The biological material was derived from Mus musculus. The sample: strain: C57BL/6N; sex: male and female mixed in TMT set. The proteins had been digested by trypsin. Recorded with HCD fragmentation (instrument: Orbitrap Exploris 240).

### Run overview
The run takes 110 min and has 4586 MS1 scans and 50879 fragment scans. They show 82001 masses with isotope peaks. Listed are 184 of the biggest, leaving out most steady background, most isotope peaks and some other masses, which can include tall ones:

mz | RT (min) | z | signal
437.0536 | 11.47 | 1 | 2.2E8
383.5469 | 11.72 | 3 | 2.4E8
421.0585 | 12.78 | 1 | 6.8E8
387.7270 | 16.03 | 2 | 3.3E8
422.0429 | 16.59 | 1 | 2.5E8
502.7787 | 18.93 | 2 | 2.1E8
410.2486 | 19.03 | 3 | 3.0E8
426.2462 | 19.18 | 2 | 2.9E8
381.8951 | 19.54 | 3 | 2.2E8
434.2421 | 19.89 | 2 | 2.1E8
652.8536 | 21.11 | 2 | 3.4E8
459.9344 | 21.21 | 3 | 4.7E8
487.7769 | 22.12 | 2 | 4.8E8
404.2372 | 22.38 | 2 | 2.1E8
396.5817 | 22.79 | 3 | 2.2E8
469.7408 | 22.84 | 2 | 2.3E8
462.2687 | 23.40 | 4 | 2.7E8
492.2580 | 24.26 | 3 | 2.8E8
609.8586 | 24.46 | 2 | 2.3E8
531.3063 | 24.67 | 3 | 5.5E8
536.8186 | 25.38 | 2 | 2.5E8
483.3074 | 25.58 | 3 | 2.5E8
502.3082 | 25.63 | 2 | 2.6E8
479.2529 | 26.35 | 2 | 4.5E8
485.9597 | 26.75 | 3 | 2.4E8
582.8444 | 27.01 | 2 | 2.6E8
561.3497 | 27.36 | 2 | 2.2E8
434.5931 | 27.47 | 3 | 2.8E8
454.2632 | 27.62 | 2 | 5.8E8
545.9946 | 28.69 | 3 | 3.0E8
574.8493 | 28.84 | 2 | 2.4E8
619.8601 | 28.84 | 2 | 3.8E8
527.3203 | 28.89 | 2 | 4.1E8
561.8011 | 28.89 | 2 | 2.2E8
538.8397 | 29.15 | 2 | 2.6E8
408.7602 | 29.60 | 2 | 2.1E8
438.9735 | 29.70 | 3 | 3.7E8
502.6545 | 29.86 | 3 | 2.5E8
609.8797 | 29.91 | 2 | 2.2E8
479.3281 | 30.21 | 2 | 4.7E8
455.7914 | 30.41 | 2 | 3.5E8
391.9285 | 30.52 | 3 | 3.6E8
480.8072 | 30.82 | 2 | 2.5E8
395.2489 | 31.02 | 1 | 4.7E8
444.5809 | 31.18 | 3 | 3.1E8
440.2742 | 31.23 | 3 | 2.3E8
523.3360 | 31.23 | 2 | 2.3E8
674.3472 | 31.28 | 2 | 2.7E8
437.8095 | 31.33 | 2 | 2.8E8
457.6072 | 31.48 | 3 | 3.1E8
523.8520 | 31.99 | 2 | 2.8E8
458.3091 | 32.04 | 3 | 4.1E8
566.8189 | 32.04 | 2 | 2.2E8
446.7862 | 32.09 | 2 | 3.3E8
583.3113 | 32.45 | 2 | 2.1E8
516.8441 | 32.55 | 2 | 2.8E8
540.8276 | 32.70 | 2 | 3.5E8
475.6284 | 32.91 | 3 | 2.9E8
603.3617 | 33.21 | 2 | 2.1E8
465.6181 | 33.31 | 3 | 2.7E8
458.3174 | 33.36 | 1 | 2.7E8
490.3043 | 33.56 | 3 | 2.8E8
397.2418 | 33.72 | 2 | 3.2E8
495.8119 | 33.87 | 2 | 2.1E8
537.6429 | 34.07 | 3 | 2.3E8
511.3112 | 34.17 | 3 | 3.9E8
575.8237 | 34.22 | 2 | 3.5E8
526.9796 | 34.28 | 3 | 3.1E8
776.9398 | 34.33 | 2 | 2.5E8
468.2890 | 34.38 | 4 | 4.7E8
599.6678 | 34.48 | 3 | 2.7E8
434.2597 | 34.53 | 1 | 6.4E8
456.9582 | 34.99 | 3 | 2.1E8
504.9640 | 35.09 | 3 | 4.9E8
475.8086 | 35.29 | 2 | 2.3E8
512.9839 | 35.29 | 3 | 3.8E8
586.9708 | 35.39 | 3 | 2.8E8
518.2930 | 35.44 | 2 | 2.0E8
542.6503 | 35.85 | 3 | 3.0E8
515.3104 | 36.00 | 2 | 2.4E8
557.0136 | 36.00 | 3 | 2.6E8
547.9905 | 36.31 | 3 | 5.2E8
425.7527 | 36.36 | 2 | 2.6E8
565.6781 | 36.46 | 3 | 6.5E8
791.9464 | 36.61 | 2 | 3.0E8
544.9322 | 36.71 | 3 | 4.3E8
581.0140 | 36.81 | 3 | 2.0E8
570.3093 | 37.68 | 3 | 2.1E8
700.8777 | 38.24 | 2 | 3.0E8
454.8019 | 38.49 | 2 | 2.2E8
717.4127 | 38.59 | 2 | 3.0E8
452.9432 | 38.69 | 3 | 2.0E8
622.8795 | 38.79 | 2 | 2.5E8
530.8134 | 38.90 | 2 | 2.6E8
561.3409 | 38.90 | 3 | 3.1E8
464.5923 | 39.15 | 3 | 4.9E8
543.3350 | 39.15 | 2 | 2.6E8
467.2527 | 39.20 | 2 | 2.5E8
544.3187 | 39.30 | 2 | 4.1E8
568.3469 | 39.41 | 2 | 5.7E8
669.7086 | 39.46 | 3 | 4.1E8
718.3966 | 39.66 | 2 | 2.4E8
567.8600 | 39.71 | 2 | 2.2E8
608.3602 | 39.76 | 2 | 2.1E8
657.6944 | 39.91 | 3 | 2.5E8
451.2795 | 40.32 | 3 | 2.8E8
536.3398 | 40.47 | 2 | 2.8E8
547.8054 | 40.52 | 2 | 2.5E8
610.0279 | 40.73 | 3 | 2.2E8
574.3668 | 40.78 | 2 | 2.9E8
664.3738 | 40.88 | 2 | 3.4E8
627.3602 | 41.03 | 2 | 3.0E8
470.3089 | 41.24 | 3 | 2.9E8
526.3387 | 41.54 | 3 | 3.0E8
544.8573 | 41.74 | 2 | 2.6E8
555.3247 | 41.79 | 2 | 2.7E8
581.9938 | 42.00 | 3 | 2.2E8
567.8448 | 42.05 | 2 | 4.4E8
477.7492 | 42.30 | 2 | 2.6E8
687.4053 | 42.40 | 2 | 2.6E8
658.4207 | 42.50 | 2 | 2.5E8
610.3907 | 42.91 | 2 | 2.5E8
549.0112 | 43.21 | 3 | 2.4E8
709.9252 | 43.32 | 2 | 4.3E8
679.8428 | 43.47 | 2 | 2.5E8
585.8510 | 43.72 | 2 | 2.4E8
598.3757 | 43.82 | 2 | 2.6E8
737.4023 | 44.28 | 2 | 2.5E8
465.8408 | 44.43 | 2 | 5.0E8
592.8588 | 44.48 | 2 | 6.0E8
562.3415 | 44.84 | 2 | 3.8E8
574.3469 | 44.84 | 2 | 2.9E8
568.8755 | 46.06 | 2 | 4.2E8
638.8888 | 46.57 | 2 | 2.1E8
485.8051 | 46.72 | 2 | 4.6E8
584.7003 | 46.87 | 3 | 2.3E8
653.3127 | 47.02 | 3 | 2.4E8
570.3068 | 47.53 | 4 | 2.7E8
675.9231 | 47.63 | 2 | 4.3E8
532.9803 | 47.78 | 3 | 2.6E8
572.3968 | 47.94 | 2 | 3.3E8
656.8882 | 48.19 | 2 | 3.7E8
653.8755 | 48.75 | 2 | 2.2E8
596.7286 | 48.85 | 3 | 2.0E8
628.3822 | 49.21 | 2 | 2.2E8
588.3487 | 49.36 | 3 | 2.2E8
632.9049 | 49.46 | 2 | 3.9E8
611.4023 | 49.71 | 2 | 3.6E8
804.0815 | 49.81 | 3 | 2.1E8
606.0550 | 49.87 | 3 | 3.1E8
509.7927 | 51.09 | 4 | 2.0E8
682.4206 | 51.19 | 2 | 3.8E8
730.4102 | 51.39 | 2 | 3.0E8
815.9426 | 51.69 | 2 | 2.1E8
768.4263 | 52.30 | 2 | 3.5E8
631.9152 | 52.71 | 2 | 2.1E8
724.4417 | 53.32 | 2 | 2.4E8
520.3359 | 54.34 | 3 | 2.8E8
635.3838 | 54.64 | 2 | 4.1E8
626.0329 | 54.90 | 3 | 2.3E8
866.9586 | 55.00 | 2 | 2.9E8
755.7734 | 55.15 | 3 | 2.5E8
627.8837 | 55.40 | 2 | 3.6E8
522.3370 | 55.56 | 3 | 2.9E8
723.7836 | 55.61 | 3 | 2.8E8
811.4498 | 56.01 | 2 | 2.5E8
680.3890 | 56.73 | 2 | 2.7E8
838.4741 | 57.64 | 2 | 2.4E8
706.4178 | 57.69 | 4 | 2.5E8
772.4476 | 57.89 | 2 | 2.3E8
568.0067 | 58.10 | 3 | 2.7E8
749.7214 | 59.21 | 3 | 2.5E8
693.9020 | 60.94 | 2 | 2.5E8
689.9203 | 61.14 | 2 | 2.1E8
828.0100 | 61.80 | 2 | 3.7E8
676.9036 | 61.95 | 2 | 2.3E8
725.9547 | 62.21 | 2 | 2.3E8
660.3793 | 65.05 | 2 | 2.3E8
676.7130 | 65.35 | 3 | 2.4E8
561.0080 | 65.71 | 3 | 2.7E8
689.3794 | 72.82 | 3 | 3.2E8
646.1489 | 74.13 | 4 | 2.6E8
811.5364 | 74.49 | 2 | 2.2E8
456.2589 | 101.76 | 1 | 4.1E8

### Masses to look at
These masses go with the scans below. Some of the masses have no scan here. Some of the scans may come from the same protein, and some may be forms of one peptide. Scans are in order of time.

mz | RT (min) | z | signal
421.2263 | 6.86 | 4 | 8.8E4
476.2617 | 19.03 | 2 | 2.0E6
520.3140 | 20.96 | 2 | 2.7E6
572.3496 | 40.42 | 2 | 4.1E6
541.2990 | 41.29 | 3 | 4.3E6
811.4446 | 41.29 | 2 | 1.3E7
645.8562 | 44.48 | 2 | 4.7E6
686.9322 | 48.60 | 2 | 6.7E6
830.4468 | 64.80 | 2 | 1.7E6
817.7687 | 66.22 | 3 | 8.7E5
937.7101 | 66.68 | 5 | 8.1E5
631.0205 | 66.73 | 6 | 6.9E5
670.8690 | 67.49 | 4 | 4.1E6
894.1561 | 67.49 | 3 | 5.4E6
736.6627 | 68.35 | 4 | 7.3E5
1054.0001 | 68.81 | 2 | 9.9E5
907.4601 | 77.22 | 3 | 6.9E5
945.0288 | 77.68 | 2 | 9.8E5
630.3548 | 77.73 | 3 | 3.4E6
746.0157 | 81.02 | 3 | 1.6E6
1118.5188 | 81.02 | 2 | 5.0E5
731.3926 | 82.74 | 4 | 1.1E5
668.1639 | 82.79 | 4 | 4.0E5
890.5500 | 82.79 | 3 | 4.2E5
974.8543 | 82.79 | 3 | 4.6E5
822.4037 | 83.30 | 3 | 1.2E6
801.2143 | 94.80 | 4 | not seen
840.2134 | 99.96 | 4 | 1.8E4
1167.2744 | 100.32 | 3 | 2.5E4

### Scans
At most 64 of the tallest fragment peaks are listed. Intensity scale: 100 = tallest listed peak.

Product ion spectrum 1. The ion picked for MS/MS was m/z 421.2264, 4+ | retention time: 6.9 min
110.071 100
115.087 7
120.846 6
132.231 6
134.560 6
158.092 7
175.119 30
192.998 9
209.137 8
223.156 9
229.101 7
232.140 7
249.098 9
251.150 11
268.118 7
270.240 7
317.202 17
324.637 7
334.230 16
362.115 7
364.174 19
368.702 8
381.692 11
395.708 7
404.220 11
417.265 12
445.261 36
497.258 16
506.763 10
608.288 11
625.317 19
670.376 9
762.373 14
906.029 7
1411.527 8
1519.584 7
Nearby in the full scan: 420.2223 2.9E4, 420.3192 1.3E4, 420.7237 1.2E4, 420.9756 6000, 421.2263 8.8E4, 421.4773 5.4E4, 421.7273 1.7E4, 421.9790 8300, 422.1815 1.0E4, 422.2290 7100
Sequences that fit:
1. (+229.16)-SQPQHLHQGQHR, probability 99%
Protein: Tudor domain-containing protein 3 (Tdrd3, Q91W18)
Interpreted peaks:
- 110.07: immonium H
- 445.26: b2+
- 175.12: y1+
- 625.32: y5+
- 317.20: b1+
- 497.26: y4+
- 762.37: y6+
- 417.27: a2+
- 404.22: b5++
- 251.15: internal HL
- 381.69: y6++
- 608.29: y5-NH3+
- 506.76: y8++
- 223.16: internal HL-CO
- 670.38: b4+
- 158.09: y1-NH3+
- 395.71: b5-NH3++

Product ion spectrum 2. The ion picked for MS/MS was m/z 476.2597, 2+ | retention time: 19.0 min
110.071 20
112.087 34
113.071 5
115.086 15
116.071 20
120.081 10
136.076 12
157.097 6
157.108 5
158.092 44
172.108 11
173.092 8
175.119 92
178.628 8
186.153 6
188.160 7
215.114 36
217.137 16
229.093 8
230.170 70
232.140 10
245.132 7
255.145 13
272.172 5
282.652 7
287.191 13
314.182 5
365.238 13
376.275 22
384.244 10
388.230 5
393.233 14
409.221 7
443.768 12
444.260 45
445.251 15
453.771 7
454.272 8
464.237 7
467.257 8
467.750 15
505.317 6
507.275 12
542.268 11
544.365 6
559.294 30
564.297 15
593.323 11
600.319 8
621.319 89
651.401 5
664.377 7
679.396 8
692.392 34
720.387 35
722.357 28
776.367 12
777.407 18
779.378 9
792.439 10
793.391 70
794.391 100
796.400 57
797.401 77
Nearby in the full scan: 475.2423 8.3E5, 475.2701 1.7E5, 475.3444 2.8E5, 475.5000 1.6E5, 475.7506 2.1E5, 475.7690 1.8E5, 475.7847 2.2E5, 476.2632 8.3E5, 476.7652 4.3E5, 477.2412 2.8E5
Sequences that fit:
1. (+229.16)-YNGGVGR, probability 90%
Protein: Large ribosomal subunit protein uL22 (Rpl17, Q9CPR4)
Interpreted peaks:
- 175.12: y1+
- 621.32: b4+
- 230.17: tag ion
- 158.09: y1-NH3+
- 215.11: y2-NH3+
- 720.39: b5+
- 692.39: a5+
- 112.09: immonium R-NH3
- 559.29: y6+
- 777.41: b6+
- 445.25: y5+
- 564.30: b3+
- 467.75: p-NH3++
- 393.23: b1+
- 365.24: a1+
- 136.08: immonium Y
- 507.28: b2+
- 542.27: y6-NH3+
- 593.32: a4+
- 232.14: y2+
- 229.09: internal NGG
- 467.26: p-H2O++
- 388.23: y4+
- 157.11: y1-H2O+
- 314.18: y3-NH3+

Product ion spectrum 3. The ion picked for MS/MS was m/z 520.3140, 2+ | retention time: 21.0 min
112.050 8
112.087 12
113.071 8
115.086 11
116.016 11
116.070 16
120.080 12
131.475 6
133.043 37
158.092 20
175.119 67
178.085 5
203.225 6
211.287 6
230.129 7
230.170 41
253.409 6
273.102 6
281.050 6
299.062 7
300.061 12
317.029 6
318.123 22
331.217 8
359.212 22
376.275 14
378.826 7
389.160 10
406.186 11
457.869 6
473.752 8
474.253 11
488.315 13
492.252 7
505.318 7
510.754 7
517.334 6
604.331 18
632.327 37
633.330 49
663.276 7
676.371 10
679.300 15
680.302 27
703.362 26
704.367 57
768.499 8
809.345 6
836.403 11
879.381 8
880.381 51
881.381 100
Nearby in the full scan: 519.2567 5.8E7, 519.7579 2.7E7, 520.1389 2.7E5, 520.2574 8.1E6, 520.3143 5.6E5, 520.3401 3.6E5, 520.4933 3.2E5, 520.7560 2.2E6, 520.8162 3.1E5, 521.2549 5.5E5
Sequences that fit: no peptide assigned

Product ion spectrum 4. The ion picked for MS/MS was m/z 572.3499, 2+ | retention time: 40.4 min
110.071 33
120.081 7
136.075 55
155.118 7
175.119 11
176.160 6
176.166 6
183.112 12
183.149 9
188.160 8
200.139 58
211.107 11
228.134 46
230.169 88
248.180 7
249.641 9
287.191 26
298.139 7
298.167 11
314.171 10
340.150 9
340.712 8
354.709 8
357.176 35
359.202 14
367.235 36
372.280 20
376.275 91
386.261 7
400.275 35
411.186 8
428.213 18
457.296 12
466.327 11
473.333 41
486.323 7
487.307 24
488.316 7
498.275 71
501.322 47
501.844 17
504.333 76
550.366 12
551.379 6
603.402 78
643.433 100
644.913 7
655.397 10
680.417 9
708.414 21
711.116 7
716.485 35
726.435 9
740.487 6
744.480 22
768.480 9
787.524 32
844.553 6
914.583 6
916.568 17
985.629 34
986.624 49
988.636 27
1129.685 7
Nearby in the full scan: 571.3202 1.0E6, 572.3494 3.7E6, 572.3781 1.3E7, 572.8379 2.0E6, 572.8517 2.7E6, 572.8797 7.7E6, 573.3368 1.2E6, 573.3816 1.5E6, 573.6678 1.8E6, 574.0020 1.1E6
Sequences that fit:
1. NLEAIVQK(+229.16), probability 99%
Protein: NADP-dependent malic enzyme (Me1, P06801)
Interpreted peaks:
- 376.28: y1+
- 230.17: tag ion
- 603.40: y3+
- 504.33: y2+
- 200.14: a2+
- 228.13: b2+
- 357.18: b3+
- 716.49: y4+
- 787.52: y5+
- 487.31: y2-NH3+
- 428.21: b4+
- 916.57: y6+
- 211.11: b2-NH3+
- 314.17: internal LEA
- 340.15: b3-NH3+
- 411.19: b4-NH3+
- 486.32: y2-H2O+

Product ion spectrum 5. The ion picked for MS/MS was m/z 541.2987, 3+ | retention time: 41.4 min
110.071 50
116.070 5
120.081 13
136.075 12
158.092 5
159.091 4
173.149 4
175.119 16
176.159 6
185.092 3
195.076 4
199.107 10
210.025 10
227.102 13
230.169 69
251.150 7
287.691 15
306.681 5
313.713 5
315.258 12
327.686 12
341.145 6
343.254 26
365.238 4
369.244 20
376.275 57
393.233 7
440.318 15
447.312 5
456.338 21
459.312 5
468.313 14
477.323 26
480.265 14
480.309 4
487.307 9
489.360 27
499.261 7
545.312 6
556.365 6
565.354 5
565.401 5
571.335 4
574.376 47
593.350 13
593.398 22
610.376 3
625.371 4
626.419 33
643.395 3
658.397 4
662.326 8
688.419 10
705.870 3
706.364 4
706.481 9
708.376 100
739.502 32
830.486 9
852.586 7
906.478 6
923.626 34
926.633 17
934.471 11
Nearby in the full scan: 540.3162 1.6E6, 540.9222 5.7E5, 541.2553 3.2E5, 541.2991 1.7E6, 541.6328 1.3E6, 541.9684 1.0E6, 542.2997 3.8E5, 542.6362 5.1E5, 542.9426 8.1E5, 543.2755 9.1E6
Sequences that fit:
1. (+229.16)-YSLDPENPTK(+229.16), probability 99%
Protein: Large ribosomal subunit protein uL22 (Rpl17, Q9CPR4)
Interpreted peaks:
- 708.38: b4+
- 230.17: tag ion
- 376.28: y1+
- 574.38: y3+
- 477.32: y2+
- 287.69: y3++
- 480.27: b2+
- 593.35: b3+
- 136.08: immonium Y
- 934.47: b6+
- 688.42: y4+
- 393.23: b1+
- 906.48: a6+
- 341.15: internal PEN
- 556.37: y3-H2O+
- 565.35: a3+
- 459.31: y2-H2O+
- 365.24: a1+

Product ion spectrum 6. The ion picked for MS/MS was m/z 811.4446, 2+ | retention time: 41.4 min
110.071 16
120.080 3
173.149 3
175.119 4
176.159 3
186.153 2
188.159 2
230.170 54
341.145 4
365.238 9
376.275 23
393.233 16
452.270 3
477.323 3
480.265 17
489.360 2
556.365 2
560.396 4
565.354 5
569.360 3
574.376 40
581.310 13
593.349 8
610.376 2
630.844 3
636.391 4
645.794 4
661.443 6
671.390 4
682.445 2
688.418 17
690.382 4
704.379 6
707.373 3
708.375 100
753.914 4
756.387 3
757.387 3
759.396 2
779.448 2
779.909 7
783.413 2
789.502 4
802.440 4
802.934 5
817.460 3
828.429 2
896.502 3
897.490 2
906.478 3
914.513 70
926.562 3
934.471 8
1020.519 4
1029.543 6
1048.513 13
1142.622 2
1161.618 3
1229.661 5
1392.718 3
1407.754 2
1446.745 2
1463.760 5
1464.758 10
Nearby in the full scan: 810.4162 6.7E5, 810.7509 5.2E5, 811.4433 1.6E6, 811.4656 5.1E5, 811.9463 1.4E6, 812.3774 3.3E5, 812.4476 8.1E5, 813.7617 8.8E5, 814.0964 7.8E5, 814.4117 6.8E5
The same neutral mass as scan 5, at another charge and at about the same time. Shared peaks include that scan's b2+, b3+, b4+, b6+, y1+, y2+, y3+ and y4+.
Sequences that fit:
1. (+229.16)-YSLDPENPTK(+229.16), probability 99%
Protein: Large ribosomal subunit protein uL22 (Rpl17, Q9CPR4)
Interpreted peaks:
- 708.38: b4+
- 914.51: y6+
- 230.17: tag ion
- 574.38: y3+
- 376.28: y1+
- 480.27: b2+
- 688.42: y4+
- 393.23: b1+
- 1048.51: b7+
- 365.24: a1+
- 934.47: b6+
- 593.35: b3+
- 1029.54: y7+
- 565.35: a3+
- 802.93: p-NH3++
- 1229.66: y9+
- 802.44: p-H2O++
- 1020.52: a7+
- 341.15: internal PEN
- 671.39: y4-NH3+
- 452.27: a2+
- 896.50: y6-H2O+
- 817.46: y5+
- 906.48: a6+
- 477.32: y2+
- 897.49: y6-NH3+
- 556.37: y3-H2O+
- 1142.62: y8+

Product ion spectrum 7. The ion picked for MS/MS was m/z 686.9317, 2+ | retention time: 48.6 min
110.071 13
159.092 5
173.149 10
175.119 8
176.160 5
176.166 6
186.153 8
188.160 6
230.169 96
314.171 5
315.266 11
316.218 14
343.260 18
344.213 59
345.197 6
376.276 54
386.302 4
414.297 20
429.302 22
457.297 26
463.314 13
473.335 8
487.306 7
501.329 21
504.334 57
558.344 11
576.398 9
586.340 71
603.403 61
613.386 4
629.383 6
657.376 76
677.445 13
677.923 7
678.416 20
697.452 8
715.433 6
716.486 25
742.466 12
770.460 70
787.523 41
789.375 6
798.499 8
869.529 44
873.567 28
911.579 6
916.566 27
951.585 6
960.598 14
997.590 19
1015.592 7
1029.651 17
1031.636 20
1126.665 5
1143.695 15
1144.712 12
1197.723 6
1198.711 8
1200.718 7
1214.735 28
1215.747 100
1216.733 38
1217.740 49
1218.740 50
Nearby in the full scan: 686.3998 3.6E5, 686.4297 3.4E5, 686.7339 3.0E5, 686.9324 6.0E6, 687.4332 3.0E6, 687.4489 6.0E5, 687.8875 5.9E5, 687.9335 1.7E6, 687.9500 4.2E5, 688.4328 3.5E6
Against scan 4, this peptide measures about 229.16 Da heavier. Recurring here: scan 4's y1+, y2+, y3+, y4+, y5+ and y6+. Moved by the same mass: scan 4's b2+ to 457.30, b3+ to 586.34, b4+ to 657.38.
Sequences that fit:
1. (+229.16)-NLEAIVQK(+229.16), probability 99%
Protein: NADP-dependent malic enzyme (Me1, P06801)
Interpreted peaks:
- 230.17: tag ion
- 657.38: b4+
- 586.34: b3+
- 770.46: b5+
- 603.40: y3+
- 344.21: b1+
- 504.33: y2+
- 376.28: y1+
- 869.53: b6+
- 787.52: y5+
- 916.57: y6+
- 457.30: b2+
- 716.49: y4+
- 429.30: a2+
- 678.42: p-NH3++
- 997.59: b7+
- 1029.65: y7+
- 316.22: a1+
- 742.47: a5+
- 558.34: a3+
- 677.92: p-H2O++
- 487.31: y2-NH3+
- 629.38: a4+
- 314.17: internal LEA

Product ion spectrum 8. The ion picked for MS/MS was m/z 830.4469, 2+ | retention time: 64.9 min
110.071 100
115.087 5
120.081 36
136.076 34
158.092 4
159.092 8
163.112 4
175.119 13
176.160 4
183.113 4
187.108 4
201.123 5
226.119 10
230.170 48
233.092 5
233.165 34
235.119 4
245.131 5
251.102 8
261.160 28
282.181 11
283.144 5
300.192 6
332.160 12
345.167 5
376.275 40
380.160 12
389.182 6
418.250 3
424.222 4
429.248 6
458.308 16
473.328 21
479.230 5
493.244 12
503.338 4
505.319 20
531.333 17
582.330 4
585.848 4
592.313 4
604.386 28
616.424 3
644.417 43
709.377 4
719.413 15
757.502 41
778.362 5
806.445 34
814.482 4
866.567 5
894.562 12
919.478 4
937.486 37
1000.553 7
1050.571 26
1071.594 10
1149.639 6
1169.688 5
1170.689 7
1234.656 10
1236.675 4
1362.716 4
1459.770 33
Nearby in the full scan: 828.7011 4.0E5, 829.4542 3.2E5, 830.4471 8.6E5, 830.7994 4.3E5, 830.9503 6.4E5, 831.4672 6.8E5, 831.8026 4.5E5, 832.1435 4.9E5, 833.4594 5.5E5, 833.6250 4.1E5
Sequences that fit:
1. LFYSVLMSDVEK(+229.16), probability 99%
Protein: NADP-dependent malic enzyme (Me1, P06801)
Interpreted peaks:
- 230.17: tag ion
- 376.28: y1+
- 937.49: y6+
- 120.08: immonium F
- 806.45: y5+
- 136.08: immonium Y
- 233.17: a2+
- 261.16: b2+
- 604.39: y3+
- 1050.57: y7+
- 505.32: y2+
- 719.41: y4+
- 493.24: b4-H2O+
- 282.18: internal SVL-H2O
- 300.19: internal SVL
- 1149.64: y8+
- 919.48: y6-H2O+
- 1236.68: y9+
- 424.22: b3+
- 592.31: b5-H2O+

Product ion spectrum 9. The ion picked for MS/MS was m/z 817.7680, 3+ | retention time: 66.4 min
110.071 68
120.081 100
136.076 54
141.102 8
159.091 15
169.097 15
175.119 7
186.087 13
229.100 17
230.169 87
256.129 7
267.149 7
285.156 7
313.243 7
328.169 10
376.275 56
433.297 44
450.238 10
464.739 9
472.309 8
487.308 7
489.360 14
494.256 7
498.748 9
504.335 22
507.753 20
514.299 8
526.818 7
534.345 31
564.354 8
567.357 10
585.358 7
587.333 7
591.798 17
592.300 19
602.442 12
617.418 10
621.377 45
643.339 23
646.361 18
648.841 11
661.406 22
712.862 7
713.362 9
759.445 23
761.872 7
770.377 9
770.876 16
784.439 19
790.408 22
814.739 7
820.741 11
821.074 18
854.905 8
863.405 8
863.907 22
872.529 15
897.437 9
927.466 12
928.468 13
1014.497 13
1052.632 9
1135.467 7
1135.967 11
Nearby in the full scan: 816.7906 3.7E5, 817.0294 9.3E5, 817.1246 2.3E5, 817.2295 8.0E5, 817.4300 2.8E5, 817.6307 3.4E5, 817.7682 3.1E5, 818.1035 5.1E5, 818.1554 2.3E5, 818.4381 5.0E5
Sequences that fit:
1. DMAAFNERPIIFALSNPTSK(+229.16), probability 60%
2. anything else, probability 40%
Protein: NADP-dependent malic enzyme (Me1, P06801), if the peptide is right
Interpreted peaks:
- 120.08: immonium F
- 230.17: tag ion
- 376.28: y1+
- 661.41: y4+
- 564.35: y3+

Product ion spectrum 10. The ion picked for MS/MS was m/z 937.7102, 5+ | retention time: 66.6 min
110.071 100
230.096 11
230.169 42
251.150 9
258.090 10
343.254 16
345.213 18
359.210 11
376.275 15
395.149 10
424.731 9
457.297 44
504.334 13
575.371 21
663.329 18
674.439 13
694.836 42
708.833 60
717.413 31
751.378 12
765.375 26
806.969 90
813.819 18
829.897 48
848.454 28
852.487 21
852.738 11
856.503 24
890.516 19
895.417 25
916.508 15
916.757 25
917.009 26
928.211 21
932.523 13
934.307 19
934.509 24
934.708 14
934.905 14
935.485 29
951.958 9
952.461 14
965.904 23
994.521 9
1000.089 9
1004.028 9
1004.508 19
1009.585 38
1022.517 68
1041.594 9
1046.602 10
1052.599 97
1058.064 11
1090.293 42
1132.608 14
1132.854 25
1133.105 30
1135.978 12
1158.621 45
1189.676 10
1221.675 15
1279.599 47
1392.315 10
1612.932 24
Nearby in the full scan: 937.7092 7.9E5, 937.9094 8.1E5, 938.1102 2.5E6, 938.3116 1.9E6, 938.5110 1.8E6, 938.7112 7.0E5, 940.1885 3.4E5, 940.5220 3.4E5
Sequences that fit:
1. (+229.16)-INPYMSSPC(+57.02)HIEMILTEK(+229.16)EQIVPK(+229.16)PEEEVAQK(+229.16), probability 99%
Protein: Large ribosomal subunit protein uL22 (Rpl17, Q9CPR4)
Interpreted peaks:
- 110.07: immonium H
- 1052.60: y21+++
- 806.97: y10++
- 1022.52: b7+
- 708.83: b10++
- 829.90: b12++
- 1279.60: b9+
- 1158.62: y8+
- 457.30: b2+
- 1090.29: y22+++
- 230.17: tag ion
- 1009.59: y20+++
- 717.41: b4+
- 935.49: b6+
- 848.45: b5+
- 765.38: b11++
- 895.42: b13++
- 934.51: p-NH3^5 isotope
- 856.50: y11++
- 1612.93: y10+
- 965.90: y19+++
- 575.37: y3+
- 928.21: y18+++
- 1004.51: b7-H2O+
- 890.52: y17+++
- 934.31: p-NH3^5
- 813.82: y15+++
- 343.25: b1+
- 1221.68: y25+++
- 376.28: y1+
- 934.71: p-NH3^5 2nd isotope
- 934.91: p-NH3^5 3rd isotope
- 952.46: b14++ isotope
- 932.52: y6+
- 504.33: y2+
- 674.44: y4+
- 1135.98: y23+++
- 230.10: internal PC(+57.02)-CO
- 395.15: internal PC(+57.02)H
- 258.09: internal PC(+57.02)
- 994.52: a7+
- 1041.59: y14++
- 951.96: b14++
- 251.15: internal HI

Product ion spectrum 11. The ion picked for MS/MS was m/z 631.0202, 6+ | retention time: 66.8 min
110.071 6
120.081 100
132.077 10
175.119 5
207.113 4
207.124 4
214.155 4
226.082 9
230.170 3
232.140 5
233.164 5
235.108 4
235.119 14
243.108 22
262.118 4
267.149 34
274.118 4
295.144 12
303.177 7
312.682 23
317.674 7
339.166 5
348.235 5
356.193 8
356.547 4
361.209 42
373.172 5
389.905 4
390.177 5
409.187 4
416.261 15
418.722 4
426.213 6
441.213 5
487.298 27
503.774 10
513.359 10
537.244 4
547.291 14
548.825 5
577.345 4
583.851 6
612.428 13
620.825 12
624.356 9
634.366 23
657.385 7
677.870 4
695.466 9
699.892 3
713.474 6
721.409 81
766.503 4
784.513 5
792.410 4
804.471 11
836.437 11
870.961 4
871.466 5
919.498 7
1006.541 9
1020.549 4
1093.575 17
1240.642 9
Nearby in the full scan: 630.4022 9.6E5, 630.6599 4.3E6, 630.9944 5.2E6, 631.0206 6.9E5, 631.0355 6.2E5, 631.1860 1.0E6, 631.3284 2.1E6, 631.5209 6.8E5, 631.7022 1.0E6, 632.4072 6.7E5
Sequences that fit:
1. (+229.16)-HIDDK(+229.16)VFLTTAEVISQQVSDK(+229.16)HLQEGR, probability 90%
Protein: NADP-dependent malic enzyme (Me1, P06801)
Interpreted peaks:
- 120.08: immonium F
- 657.39: b7++
- 110.07: immonium H
- 583.85: b6++
- 232.14: y2+
- 548.83: y7++
- 175.12: y1+
- 871.47: y13++ isotope
- 870.96: y13++
- 356.55: b5+++
- 230.17: tag ion

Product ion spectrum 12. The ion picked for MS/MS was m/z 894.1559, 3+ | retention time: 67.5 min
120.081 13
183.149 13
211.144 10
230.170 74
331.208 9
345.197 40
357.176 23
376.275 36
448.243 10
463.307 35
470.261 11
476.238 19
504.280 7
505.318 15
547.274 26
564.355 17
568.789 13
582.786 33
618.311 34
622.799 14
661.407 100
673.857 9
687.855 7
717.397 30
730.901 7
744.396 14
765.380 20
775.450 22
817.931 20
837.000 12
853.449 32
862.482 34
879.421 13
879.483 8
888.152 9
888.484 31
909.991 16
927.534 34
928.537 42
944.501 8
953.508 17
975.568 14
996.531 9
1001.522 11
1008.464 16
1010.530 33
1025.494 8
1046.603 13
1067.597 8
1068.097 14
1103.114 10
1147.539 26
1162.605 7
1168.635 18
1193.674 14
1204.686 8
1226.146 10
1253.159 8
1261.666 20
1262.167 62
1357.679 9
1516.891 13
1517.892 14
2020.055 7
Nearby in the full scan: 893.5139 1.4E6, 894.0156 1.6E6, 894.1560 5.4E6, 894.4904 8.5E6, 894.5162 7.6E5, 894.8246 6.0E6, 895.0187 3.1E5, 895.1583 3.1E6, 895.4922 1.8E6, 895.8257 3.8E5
Sequences that fit:
1. (+229.16)-DMAAFNERPIIFALSNPTSK(+229.16), probability 99%
Protein: NADP-dependent malic enzyme (Me1, P06801)
Interpreted peaks:
- 661.41: y4+
- 230.17: tag ion
- 345.20: b1+
- 376.28: y1+
- 463.31: y2+
- 618.31: b4+
- 862.48: y6+
- 1010.53: b16++
- 582.79: b8++
- 853.45: b13++
- 888.48: p-NH3+++
- 547.27: b3+
- 1147.54: b8-NH3+
- 775.45: y5+
- 765.38: b5+
- 817.93: b12++
- 476.24: b2+
- 1168.64: y19++
- 953.51: b15++
- 564.36: y3+
- 1008.46: b7+
- 909.99: b14++
- 1068.10: y17++ isotope
- 622.80: b9-NH3++
- 1193.67: y9+
- 744.40: b11++
- 1517.89: y12+ isotope
- 975.57: y7+
- 120.08: immonium F
- 879.42: b6+
- 1516.89: y12+
- 183.15: internal PI-CO
- 1046.60: y8+
- 837.00: y13++
- 1001.52: b16-H2O++
- 1103.11: y18++
- 211.14: internal PI
- 448.24: a2+
- 331.21: y4++
- 888.15: p-H2O+++
- 1357.68: b10-NH3+
- 944.50: b15-H2O++
- 1067.60: y17++
- 2020.06: b16+
- 687.86: b10++

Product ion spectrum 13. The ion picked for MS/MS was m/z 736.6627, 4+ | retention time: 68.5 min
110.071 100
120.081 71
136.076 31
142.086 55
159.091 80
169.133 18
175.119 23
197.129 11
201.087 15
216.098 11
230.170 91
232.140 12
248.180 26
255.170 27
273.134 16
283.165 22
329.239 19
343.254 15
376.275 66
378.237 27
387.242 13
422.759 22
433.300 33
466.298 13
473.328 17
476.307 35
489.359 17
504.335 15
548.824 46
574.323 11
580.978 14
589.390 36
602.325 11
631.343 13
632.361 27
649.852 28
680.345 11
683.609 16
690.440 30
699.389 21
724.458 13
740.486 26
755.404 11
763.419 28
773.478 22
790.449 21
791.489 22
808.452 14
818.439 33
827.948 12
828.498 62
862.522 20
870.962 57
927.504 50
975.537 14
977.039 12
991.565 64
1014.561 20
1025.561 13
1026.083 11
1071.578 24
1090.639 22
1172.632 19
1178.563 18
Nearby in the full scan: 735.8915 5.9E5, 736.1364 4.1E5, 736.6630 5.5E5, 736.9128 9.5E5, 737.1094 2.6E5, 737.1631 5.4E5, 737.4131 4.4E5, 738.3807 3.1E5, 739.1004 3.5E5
Against scan 11, the neutral mass is about 837.46 Da lighter. Shared peaks include that scan's y1+, y2+, y7++ and y13++.
Sequences that fit:
1. (+229.16)-VFLTTAEVISQQVSDK(+229.16)HLQEGR, probability 99%
Protein: NADP-dependent malic enzyme (Me1, P06801)
Interpreted peaks:
- 110.07: immonium H
- 230.17: tag ion
- 120.08: immonium F
- 991.57: b7+
- 870.96: y13++
- 927.50: y14++
- 548.82: y7++
- 589.39: b3+
- 476.31: b2+
- 818.44: y12-H2O++
- 690.44: b4+
- 763.42: y11++
- 649.85: y9++
- 175.12: y1+
- 791.49: b5+
- 1090.64: b8+
- 773.48: b5-H2O+
- 699.39: y10++
- 862.52: b6+
- 329.24: b1+
- 201.09: internal AE
- 580.98: y13+++
- 977.04: y15++
- 232.14: y2+
- 216.10: internal SQ
- 602.33: y5+

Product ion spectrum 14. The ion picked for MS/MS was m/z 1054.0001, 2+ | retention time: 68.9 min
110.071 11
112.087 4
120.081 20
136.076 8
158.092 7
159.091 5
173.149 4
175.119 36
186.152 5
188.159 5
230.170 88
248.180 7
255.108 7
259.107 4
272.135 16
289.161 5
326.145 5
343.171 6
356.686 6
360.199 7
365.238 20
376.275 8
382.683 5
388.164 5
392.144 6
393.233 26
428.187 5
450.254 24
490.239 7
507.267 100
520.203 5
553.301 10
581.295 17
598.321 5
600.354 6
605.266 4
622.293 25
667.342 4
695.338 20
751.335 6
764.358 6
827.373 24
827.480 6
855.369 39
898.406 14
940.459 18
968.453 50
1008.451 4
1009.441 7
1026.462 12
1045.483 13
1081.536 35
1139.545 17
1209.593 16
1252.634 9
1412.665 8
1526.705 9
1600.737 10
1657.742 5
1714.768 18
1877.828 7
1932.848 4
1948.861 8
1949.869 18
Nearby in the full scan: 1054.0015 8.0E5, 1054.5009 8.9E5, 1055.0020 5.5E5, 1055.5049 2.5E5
Sequences that fit:
1. (+229.16)-YGMNC(+57.02)LIQFEDFANR, probability 99%
Protein: NADP-dependent malic enzyme (Me1, P06801)
Interpreted peaks:
- 507.27: y4+
- 230.17: tag ion
- 968.45: b6+
- 855.37: b5+
- 175.12: y1+
- 1081.54: b7+
- 393.23: b1+
- 622.29: y5+
- 827.37: a5+
- 450.25: b2+
- 695.34: b4+
- 365.24: a1+
- 120.08: immonium F
- 940.46: a6+
- 1714.77: y14+
- 1139.55: y9+
- 581.30: b3+
- 1209.59: b8+
- 272.14: y2-NH3+
- 898.41: y7+
- 1045.48: p-NH3++
- 1026.46: y8+
- 1600.74: b11+
- 553.30: a3+
- 1526.71: y12+
- 1252.63: y10+
- 136.08: immonium Y
- 1412.67: y11+
- 490.24: y4-NH3+
- 158.09: y1-NH3+
- 360.20: y3+
- 1009.44: y8-NH3+
- 392.14: internal FED
- 751.34: y6+
- 343.17: y3-NH3+
- 1657.74: y13+
- 520.20: internal QFED
- 388.16: internal NC(+57.02)L
- 289.16: y2+
- 605.27: y5-NH3+
- 1008.45: y8-H2O+
- 112.09: immonium R-NH3
- 667.34: a4+

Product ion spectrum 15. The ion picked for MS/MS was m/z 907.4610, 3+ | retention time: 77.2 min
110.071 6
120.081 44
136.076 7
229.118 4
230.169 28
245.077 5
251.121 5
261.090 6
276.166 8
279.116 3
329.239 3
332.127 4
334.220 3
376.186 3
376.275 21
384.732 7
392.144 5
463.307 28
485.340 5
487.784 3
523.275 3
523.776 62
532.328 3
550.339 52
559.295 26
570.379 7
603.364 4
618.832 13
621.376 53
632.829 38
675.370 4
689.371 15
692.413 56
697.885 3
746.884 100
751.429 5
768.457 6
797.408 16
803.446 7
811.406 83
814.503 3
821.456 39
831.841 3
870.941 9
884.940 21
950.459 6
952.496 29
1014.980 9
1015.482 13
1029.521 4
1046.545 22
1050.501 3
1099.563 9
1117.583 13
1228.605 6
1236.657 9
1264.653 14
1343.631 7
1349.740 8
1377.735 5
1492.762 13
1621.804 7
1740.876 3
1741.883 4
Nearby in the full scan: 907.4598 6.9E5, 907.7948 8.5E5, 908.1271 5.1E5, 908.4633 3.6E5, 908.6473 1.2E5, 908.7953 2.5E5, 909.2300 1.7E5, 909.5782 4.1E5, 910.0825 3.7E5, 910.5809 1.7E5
Sequences that fit:
1. (+229.16)-VRGPEYDAFLDEFMEAASSK(+229.16), probability 99%
Protein: NADP-dependent malic enzyme (Me1, P06801)
Interpreted peaks:
- 746.88: b11++
- 811.41: b12++
- 523.78: b7++
- 692.41: y5+
- 621.38: y4+
- 550.34: y3+
- 120.08: immonium F
- 821.46: y6+
- 632.83: b9++
- 952.50: y7+
- 463.31: y2+
- 230.17: tag ion
- 559.30: b8++
- 1046.55: b7+
- 376.28: y1+
- 884.94: b13++
- 689.37: b10++
- 1264.65: b9+
- 1117.58: b8+
- 1015.48: b15++ isotope
- 1492.76: b11+
- 1236.66: a9+
- 1099.56: y8+
- 1014.98: b15++
- 1349.74: a10+
- 384.73: b5++
- 136.08: immonium Y
- 1621.80: b12+
- 803.45: y6-H2O+
- 1343.63: y10+
- 950.46: b14++
- 1228.61: y9+
- 261.09: internal ME
- 768.46: b5+
- 245.08: internal DE
- 251.12: internal FM-CO
- 392.14: internal DEF
- 751.43: b5-NH3+
- 1377.74: b10+
- 485.34: b2+
- 229.12: internal LD
- 1029.52: b7-NH3+
- 332.13: internal MEA
- 603.36: y4-H2O+
- 279.12: internal FM
- 329.24: b1+
- 376.19: internal FLD
- 532.33: y3-H2O+
- 1050.50: b16++

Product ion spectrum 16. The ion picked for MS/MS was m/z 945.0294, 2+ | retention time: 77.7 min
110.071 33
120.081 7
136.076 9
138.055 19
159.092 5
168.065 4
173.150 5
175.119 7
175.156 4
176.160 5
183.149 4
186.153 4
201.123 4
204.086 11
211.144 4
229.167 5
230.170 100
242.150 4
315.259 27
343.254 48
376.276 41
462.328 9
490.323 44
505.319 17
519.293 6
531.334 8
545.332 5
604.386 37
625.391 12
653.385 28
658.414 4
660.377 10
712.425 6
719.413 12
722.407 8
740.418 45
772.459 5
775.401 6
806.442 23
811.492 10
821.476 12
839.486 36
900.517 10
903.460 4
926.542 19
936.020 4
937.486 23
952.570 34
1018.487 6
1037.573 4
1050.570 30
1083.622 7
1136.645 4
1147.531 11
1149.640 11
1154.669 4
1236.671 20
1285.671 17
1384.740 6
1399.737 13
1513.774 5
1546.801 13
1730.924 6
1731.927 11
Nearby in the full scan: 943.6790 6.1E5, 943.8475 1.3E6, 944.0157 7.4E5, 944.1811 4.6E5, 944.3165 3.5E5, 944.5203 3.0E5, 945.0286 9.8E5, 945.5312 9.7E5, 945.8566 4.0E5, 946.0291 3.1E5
Against scan 8, the neutral mass is about 229.16 Da heavier. Recurring here: that scan's y2+, y3+, y4+, y5+, y6+, y7+, y8+ and y9+. Moved by the same mass: that scan's b2+ to 490.32, b3+ to 653.39.
Sequences that fit:
1. (+229.16)-LFYSVLMSDVEK(+229.16), probability 99%
Protein: NADP-dependent malic enzyme (Me1, P06801)
Interpreted peaks:
- 230.17: tag ion
- 343.25: b1+
- 740.42: b4+
- 490.32: b2+
- 376.28: y1+
- 604.39: y3+
- 839.49: b5+
- 952.57: b6+
- 1050.57: y7+
- 653.39: b3+
- 315.26: a1+
- 937.49: y6+
- 806.44: y5+
- 1236.67: y9+
- 505.32: y2+
- 1285.67: b9+
- 1546.80: y11+
- 1399.74: y10+
- 821.48: b5-H2O+
- 719.41: y4+
- 625.39: a3+
- 1149.64: y8+
- 811.49: a5+
- 462.33: a2+
- 136.08: immonium Y
- 722.41: b4-H2O+
- 120.08: immonium F
- 712.43: a4+
- 1384.74: b10+
- 1513.77: b11+
- 936.02: p-H2O++

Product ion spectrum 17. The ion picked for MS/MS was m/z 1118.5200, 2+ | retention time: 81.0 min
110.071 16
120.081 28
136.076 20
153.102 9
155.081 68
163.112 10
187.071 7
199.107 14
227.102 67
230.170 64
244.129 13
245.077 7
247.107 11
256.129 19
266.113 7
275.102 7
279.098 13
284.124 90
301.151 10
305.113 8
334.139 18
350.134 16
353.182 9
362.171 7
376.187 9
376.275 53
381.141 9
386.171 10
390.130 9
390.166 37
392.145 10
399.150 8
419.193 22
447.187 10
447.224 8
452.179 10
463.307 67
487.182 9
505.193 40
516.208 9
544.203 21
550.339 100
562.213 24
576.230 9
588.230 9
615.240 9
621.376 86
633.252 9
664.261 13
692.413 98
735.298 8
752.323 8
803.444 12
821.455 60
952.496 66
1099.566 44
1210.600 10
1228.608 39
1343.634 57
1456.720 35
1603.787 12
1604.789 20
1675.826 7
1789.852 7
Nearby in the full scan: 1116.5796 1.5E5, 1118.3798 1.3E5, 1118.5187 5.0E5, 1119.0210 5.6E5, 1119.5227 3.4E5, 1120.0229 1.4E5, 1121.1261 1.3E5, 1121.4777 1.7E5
Against scan 15, the neutral mass is about 484.34 Da lighter. The peaks in common include scan 15's y3+, y4+, y5+, y6+, y7+, y8+, y9+ and y10+. Shifted by that mass: that scan's b5+ to 284.12 (b3+ here), b7+ to 562.21 (b5+ here), b8+ to 633.25 (b6+ here).
Sequences that fit:
1. GPEYDAFLDEFMEAASSK(+229.16), probability 99%
Protein: NADP-dependent malic enzyme (Me1, P06801)
Interpreted peaks:
- 550.34: y3+
- 692.41: y5+
- 284.12: b3+
- 621.38: y4+
- 155.08: b2+
- 227.10: internal PE
- 463.31: y2+
- 952.50: y7+
- 230.17: tag ion
- 821.46: y6+
- 1343.63: y10+
- 376.28: y1+
- 1099.57: y8+
- 505.19: internal PEYD
- 1228.61: y9+
- 390.17: internal PEY
- 1456.72: y11+
- 120.08: immonium F
- 562.21: b5+
- 419.19: a4+
- 544.20: b5-H2O+
- 1604.79: y12+ isotope
- 136.08: immonium Y
- 256.13: a3+
- 334.14: internal DAF
- 350.13: internal YDA
- 199.11: internal PE-CO
- 279.10: internal YD
- 1603.79: y12+
- 803.44: y6-H2O+
- 392.15: internal DEF
- 1210.60: y9-H2O+
- 447.19: b4+
- 615.24: b6-H2O+
- 576.23: internal PEYDA
- 633.25: b6+
- 376.19: internal FLD
- 447.22: internal DAFL
- 266.11: b3-H2O+
- 1789.85: y14+
- 187.07: internal DA
- 245.08: internal DE

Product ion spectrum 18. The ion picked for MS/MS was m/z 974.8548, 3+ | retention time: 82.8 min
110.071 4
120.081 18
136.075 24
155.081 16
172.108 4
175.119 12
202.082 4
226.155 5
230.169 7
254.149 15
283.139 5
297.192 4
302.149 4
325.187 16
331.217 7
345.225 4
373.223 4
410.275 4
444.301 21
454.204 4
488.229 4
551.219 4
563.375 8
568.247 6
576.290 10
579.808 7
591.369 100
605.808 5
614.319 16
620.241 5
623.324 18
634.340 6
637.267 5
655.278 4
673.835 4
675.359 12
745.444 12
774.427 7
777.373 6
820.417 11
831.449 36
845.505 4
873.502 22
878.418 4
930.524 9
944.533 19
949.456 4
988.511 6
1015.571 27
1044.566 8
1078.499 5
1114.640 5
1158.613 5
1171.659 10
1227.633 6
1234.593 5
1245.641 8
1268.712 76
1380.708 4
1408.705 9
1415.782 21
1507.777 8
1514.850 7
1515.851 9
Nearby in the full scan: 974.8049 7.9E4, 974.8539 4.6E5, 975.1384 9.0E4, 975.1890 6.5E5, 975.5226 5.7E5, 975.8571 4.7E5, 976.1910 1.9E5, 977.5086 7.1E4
Sequences that fit:
1. (+229.16)-TLFPGQGNNSYVFPGVALGVVAC(+57.02)GLR, probability 99%
Protein: NADP-dependent malic enzyme (Me1, P06801)
Interpreted peaks:
- 591.37: b3+
- 1268.71: y13+
- 831.45: y8+
- 1015.57: y10+
- 136.08: immonium Y
- 873.50: b6+
- 444.30: b2+
- 1415.78: y14+
- 944.53: y9+
- 120.08: immonium F
- 325.19: internal PGVA
- 155.08: internal PG
- 254.15: internal PGV
- 175.12: y1+
- 675.36: y6+
- 745.44: b5+
- 1171.66: y12+
- 576.29: y5+
- 930.52: b7+
- 1515.85: y15+ isotope
- 1408.71: b11+
- 563.38: a3+
- 1044.57: b8+
- 1245.64: b10+
- 1507.78: b12+
- 774.43: y7+
- 331.22: b1+
- 1514.85: y15+
- 230.17: tag ion
- 1227.63: b10-H2O+
- 988.51: y19-NH3++
- 568.25: internal PGQGNN
- 1158.61: b9+
- 1114.64: y11+
- 283.14: internal PGQ
- 845.51: a6+
- 488.23: y4-NH3+
- 302.15: internal FPG
- 1380.71: a11+
- 454.20: internal PGQGN
- 345.23: y3+
- 202.08: internal NS

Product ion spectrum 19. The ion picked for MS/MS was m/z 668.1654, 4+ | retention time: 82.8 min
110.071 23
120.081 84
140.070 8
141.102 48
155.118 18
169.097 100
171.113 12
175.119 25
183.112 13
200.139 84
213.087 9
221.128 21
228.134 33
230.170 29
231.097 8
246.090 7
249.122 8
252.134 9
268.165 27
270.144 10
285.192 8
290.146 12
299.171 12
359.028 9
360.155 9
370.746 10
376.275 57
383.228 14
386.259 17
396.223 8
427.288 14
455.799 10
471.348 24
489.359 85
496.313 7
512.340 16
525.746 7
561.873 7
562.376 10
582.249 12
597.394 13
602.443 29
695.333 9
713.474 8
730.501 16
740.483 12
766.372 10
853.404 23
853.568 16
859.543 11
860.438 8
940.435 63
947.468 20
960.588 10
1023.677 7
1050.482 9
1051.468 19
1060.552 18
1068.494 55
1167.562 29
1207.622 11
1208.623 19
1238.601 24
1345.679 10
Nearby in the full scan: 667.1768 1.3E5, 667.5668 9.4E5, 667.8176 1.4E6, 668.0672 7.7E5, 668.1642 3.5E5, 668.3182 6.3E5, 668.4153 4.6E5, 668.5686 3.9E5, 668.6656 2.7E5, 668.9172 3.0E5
Sequences that fit:
1. IK(+229.16)PTALIGVAAIGGAFTEQILK(+229.16), probability 99%
Protein: NADP-dependent malic enzyme (Me1, P06801)
Interpreted peaks:
- 489.36: y2+
- 120.08: immonium F
- 376.28: y1+
- 228.13: internal GVA
- 602.44: y3+
- 230.17: tag ion
- 471.35: b2+
- 730.50: y4+
- 512.34: b8++
- 853.57: b6+
- 427.29: b6++
- 383.23: internal PTAL
- 597.39: b10++
- 740.48: b5+
- 299.17: internal GVAA
- 859.54: y5+
- 960.59: y6+
- 370.75: b5++
- 270.14: internal PTA
- 252.13: internal PTA-H2O
- 713.47: y4-NH3+
- 1023.68: b8+
- 561.87: b9++
- 496.31: internal PTALI

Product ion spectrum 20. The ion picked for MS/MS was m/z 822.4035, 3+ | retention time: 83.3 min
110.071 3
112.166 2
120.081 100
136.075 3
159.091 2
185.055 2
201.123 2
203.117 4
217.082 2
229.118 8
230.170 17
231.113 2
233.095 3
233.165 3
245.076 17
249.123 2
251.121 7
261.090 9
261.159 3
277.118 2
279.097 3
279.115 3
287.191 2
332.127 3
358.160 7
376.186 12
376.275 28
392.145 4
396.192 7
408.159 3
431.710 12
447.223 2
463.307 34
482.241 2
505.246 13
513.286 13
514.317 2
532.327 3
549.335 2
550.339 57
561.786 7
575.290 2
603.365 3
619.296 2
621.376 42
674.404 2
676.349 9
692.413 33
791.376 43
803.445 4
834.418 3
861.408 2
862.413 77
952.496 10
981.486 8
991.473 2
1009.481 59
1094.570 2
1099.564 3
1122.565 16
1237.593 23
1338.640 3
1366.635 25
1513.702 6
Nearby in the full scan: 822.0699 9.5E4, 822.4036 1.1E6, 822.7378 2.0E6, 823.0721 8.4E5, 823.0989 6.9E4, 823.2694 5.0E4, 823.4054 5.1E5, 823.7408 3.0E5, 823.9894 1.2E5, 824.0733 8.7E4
Compared with scan 17, this peptide measures about 229.16 Da heavier. Shared peaks include scan 17's y1+, y2+, y3+, y4+, y5+, y7+ and y8+. Moved by the same mass: scan 17's b3+ to 513.29, b4+ to 676.35, b5+ to 791.38, b6+ to 862.41.
Sequences that fit:
1. (+229.16)-GPEYDAFLDEFMEAASSK(+229.16), probability 99%
Protein: NADP-dependent malic enzyme (Me1, P06801)
Interpreted peaks:
- 120.08: immonium F
- 862.41: b6+
- 1009.48: b7+
- 550.34: y3+
- 791.38: b5+
- 621.38: y4+
- 463.31: y2+
- 692.41: y5+
- 376.28: y1+
- 1366.64: b10+
- 1237.59: b9+
- 245.08: internal DE
- 230.17: tag ion
- 1122.57: b8+
- 513.29: b3+
- 376.19: internal FLD
- 952.50: y7+
- 261.09: internal ME
- 676.35: b4+
- 981.49: a7+
- 229.12: internal LD
- 358.16: internal LDE
- 251.12: internal FM-CO
- 1513.70: b11+
- 803.45: y6-H2O+
- 392.15: internal DEF
- 332.13: internal MEA
- 1338.64: a10+
- 136.08: immonium Y
- 233.17: internal FL-CO
- 233.10: internal ME-CO
- 532.33: y3-H2O+
- 603.37: y4-H2O+
- 261.16: internal FL
- 279.12: internal FM
- 834.42: a6+
- 408.16: internal EFM
- 279.10: internal YD
- 1099.56: y8+
- 1094.57: a8+
- 287.19: b1+
- 277.12: internal EF
- 217.08: internal DE-CO
- 249.12: internal EF-CO
- 201.12: internal LD-CO
- 447.22: internal DAFL
- 674.40: y5-H2O+
- 991.47: b7-H2O+

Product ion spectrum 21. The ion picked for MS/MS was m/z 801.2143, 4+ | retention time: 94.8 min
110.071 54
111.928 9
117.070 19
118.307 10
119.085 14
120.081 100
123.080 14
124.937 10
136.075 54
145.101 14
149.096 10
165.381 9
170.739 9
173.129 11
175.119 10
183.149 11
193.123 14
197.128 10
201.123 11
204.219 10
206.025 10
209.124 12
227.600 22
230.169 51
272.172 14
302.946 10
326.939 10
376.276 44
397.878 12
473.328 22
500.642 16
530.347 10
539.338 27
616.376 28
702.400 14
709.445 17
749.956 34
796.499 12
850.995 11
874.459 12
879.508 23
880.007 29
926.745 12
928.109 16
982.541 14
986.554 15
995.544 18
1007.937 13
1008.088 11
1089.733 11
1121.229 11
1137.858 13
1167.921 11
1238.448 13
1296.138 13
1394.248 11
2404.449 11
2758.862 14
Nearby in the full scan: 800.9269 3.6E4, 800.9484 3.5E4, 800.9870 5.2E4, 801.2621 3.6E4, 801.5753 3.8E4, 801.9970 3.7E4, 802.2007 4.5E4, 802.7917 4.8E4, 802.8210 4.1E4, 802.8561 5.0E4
Sequences that fit:
1. (+229.16)-AK(+229.16)ETPFVPIGMAGFAAIVAYGLYK(+229.16), probability 90%
Protein: HIG1 domain family member 1A, mitochondrial (Higd1a, Q9JLR9)
Interpreted peaks:
- 120.08: immonium F
- 136.08: immonium Y
- 230.17: tag ion
- 376.28: y1+
- 749.96: b10++
- 880.01: b13++ isotope
- 616.38: b7++
- 539.34: y2+
- 879.51: b13++
- 709.45: y4+
- 851.00: b12++

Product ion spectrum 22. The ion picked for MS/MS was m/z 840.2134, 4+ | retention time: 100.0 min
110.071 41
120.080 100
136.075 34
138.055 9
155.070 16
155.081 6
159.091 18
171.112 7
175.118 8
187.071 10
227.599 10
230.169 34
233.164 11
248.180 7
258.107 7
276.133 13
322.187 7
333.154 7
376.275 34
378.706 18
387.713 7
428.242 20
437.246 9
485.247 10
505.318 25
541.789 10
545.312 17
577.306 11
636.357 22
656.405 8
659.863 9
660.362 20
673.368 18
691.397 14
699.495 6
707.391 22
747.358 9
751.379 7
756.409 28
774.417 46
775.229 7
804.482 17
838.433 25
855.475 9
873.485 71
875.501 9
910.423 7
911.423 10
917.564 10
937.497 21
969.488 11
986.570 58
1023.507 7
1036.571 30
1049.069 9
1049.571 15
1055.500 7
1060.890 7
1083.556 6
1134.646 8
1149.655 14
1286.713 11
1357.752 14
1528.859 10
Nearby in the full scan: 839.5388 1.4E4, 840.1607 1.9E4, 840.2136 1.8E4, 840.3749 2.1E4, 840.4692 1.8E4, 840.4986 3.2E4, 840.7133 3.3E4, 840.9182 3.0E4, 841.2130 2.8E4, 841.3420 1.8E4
Sequences that fit:
1. (+229.16)-LSDQTVLFQGAGEAALGIAHLVVMAMEK(+229.16), probability 99%
Protein: NADP-dependent malic enzyme (Me1, P06801)
Interpreted peaks:
- 120.08: immonium F
- 873.49: b6+
- 986.57: b7+
- 774.42: b5+
- 110.07: immonium H
- 376.28: y1+
- 230.17: tag ion
- 1036.57: y7+
- 756.41: b5-H2O+
- 838.43: y5+
- 505.32: y2+
- 636.36: y3+
- 707.39: y4+
- 937.50: y6+
- 673.37: b4+
- 545.31: b3+
- 1049.57: y19++ isotope
- 1357.75: y10+
- 1149.66: y8+
- 276.13: internal FQ
- 1286.71: y9+
- 187.07: internal GE
- 855.48: b6-H2O+
- 1049.07: y19++
- 171.11: internal LG
- 258.11: internal AGE
- 322.19: internal IAH
- 333.15: internal FQG

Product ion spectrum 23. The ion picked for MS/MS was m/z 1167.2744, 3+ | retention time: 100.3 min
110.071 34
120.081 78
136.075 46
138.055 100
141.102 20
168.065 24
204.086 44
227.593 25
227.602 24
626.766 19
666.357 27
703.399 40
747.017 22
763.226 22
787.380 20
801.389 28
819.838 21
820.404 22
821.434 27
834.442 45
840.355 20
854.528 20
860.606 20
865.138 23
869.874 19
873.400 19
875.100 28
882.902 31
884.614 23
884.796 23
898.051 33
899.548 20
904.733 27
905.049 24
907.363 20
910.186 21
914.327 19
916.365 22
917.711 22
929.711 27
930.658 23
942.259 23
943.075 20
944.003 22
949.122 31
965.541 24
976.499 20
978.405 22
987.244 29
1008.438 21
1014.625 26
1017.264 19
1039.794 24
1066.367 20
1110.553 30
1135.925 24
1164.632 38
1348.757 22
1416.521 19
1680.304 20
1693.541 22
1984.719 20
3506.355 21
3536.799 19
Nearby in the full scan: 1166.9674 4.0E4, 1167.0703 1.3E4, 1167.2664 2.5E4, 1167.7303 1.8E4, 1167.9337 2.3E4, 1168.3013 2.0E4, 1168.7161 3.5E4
Sequences that fit:
1. (+229.16)-MTQIMFETFNVPAM(+15.99)YVAIQAVLSLYASGR selected as M+3, probability 80%
2. anything else, probability 20%
Protein: Actin, alpha skeletal muscle (Acta1, P68134) (or a close relative), if the peptide is right
Interpreted peaks:
- 120.08: immonium F
- 136.08: immonium Y
- 834.44: b5+
- 703.40: b4+
- 1164.63: y11+
- 1110.55: b7+
- 666.36: y6+
- 965.54: y9+
- 1348.76: y13+

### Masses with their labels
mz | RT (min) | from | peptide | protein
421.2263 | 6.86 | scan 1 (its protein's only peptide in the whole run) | (+229.16)-SQPQHLHQGQHR | Tdrd3 (rests on one peptide)
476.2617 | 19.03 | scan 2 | (+229.16)-YNGGVGR | Rpl17
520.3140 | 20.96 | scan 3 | no label | -
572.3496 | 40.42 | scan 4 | NLEAIVQK(+229.16) | Me1
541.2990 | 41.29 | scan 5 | (+229.16)-YSLDPENPTK(+229.16) | Rpl17
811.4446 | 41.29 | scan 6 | (+229.16)-YSLDPENPTK(+229.16) | Rpl17
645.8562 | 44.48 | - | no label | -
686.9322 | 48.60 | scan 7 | (+229.16)-NLEAIVQK(+229.16) | Me1
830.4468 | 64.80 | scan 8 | LFYSVLMSDVEK(+229.16) | Me1
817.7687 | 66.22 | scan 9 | DMAAFNERPIIFALSNPTSK(+229.16) (uncertain) | Me1, if the peptide is right
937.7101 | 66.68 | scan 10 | (+229.16)-INPYMSSPC(+57.02)HIEMILTEK(+229.16)EQIVPK(+229.16)PEEEVAQK(+229.16) | Rpl17
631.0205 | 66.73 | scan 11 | (+229.16)-HIDDK(+229.16)VFLTTAEVISQQVSDK(+229.16)HLQEGR | Me1
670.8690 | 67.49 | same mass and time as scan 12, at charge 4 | (+229.16)-DMAAFNERPIIFALSNPTSK(+229.16) | Me1
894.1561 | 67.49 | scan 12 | (+229.16)-DMAAFNERPIIFALSNPTSK(+229.16) | Me1
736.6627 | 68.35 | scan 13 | (+229.16)-VFLTTAEVISQQVSDK(+229.16)HLQEGR | Me1
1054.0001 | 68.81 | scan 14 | (+229.16)-YGMNC(+57.02)LIQFEDFANR | Me1
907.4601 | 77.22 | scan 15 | (+229.16)-VRGPEYDAFLDEFMEAASSK(+229.16) | Me1
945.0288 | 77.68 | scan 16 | (+229.16)-LFYSVLMSDVEK(+229.16) | Me1
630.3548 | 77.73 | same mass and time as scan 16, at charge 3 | (+229.16)-LFYSVLMSDVEK(+229.16) | Me1
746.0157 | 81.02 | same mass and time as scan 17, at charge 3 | GPEYDAFLDEFMEAASSK(+229.16) | Me1
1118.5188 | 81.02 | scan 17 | GPEYDAFLDEFMEAASSK(+229.16) | Me1
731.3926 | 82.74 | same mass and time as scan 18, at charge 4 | (+229.16)-TLFPGQGNNSYVFPGVALGVVAC(+57.02)GLR | Me1
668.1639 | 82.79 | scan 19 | IK(+229.16)PTALIGVAAIGGAFTEQILK(+229.16) | Me1
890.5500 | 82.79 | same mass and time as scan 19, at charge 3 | IK(+229.16)PTALIGVAAIGGAFTEQILK(+229.16) | Me1
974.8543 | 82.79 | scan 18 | (+229.16)-TLFPGQGNNSYVFPGVALGVVAC(+57.02)GLR | Me1
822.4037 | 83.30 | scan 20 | (+229.16)-GPEYDAFLDEFMEAASSK(+229.16) | Me1
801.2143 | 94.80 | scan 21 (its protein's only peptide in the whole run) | (+229.16)-AK(+229.16)ETPFVPIGMAGFAAIVAYGLYK(+229.16) | Higd1a (rests on one peptide)
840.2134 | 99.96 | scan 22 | (+229.16)-LSDQTVLFQGAGEAALGIAHLVVMAMEK(+229.16) | Me1
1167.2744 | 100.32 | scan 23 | (+229.16)-MTQIMFETFNVPAM(+15.99)YVAIQAVLSLYASGR selected as M+3 (uncertain) | Acta1 (or a close relative), if the peptide is right

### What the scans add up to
- Scans 2, 5, 6 and 10: 3 peptides of Large ribosomal subunit protein uL22 (Rpl17, Q9CPR4). These scans cover residues 4-13, 63-69 and 136-167 of its 184 residues.
- Scans 4, 7, 8, 11, 12, 13, 14, 15, 16, 17, 18, 19, 20 and 22: 11 peptides of NADP-dependent malic enzyme (Me1, P06801). These scans cover residues 85-96, 216-250, 292-319, 363-412 and 446-498 of its 572 residues. Scan 9 may belong here too.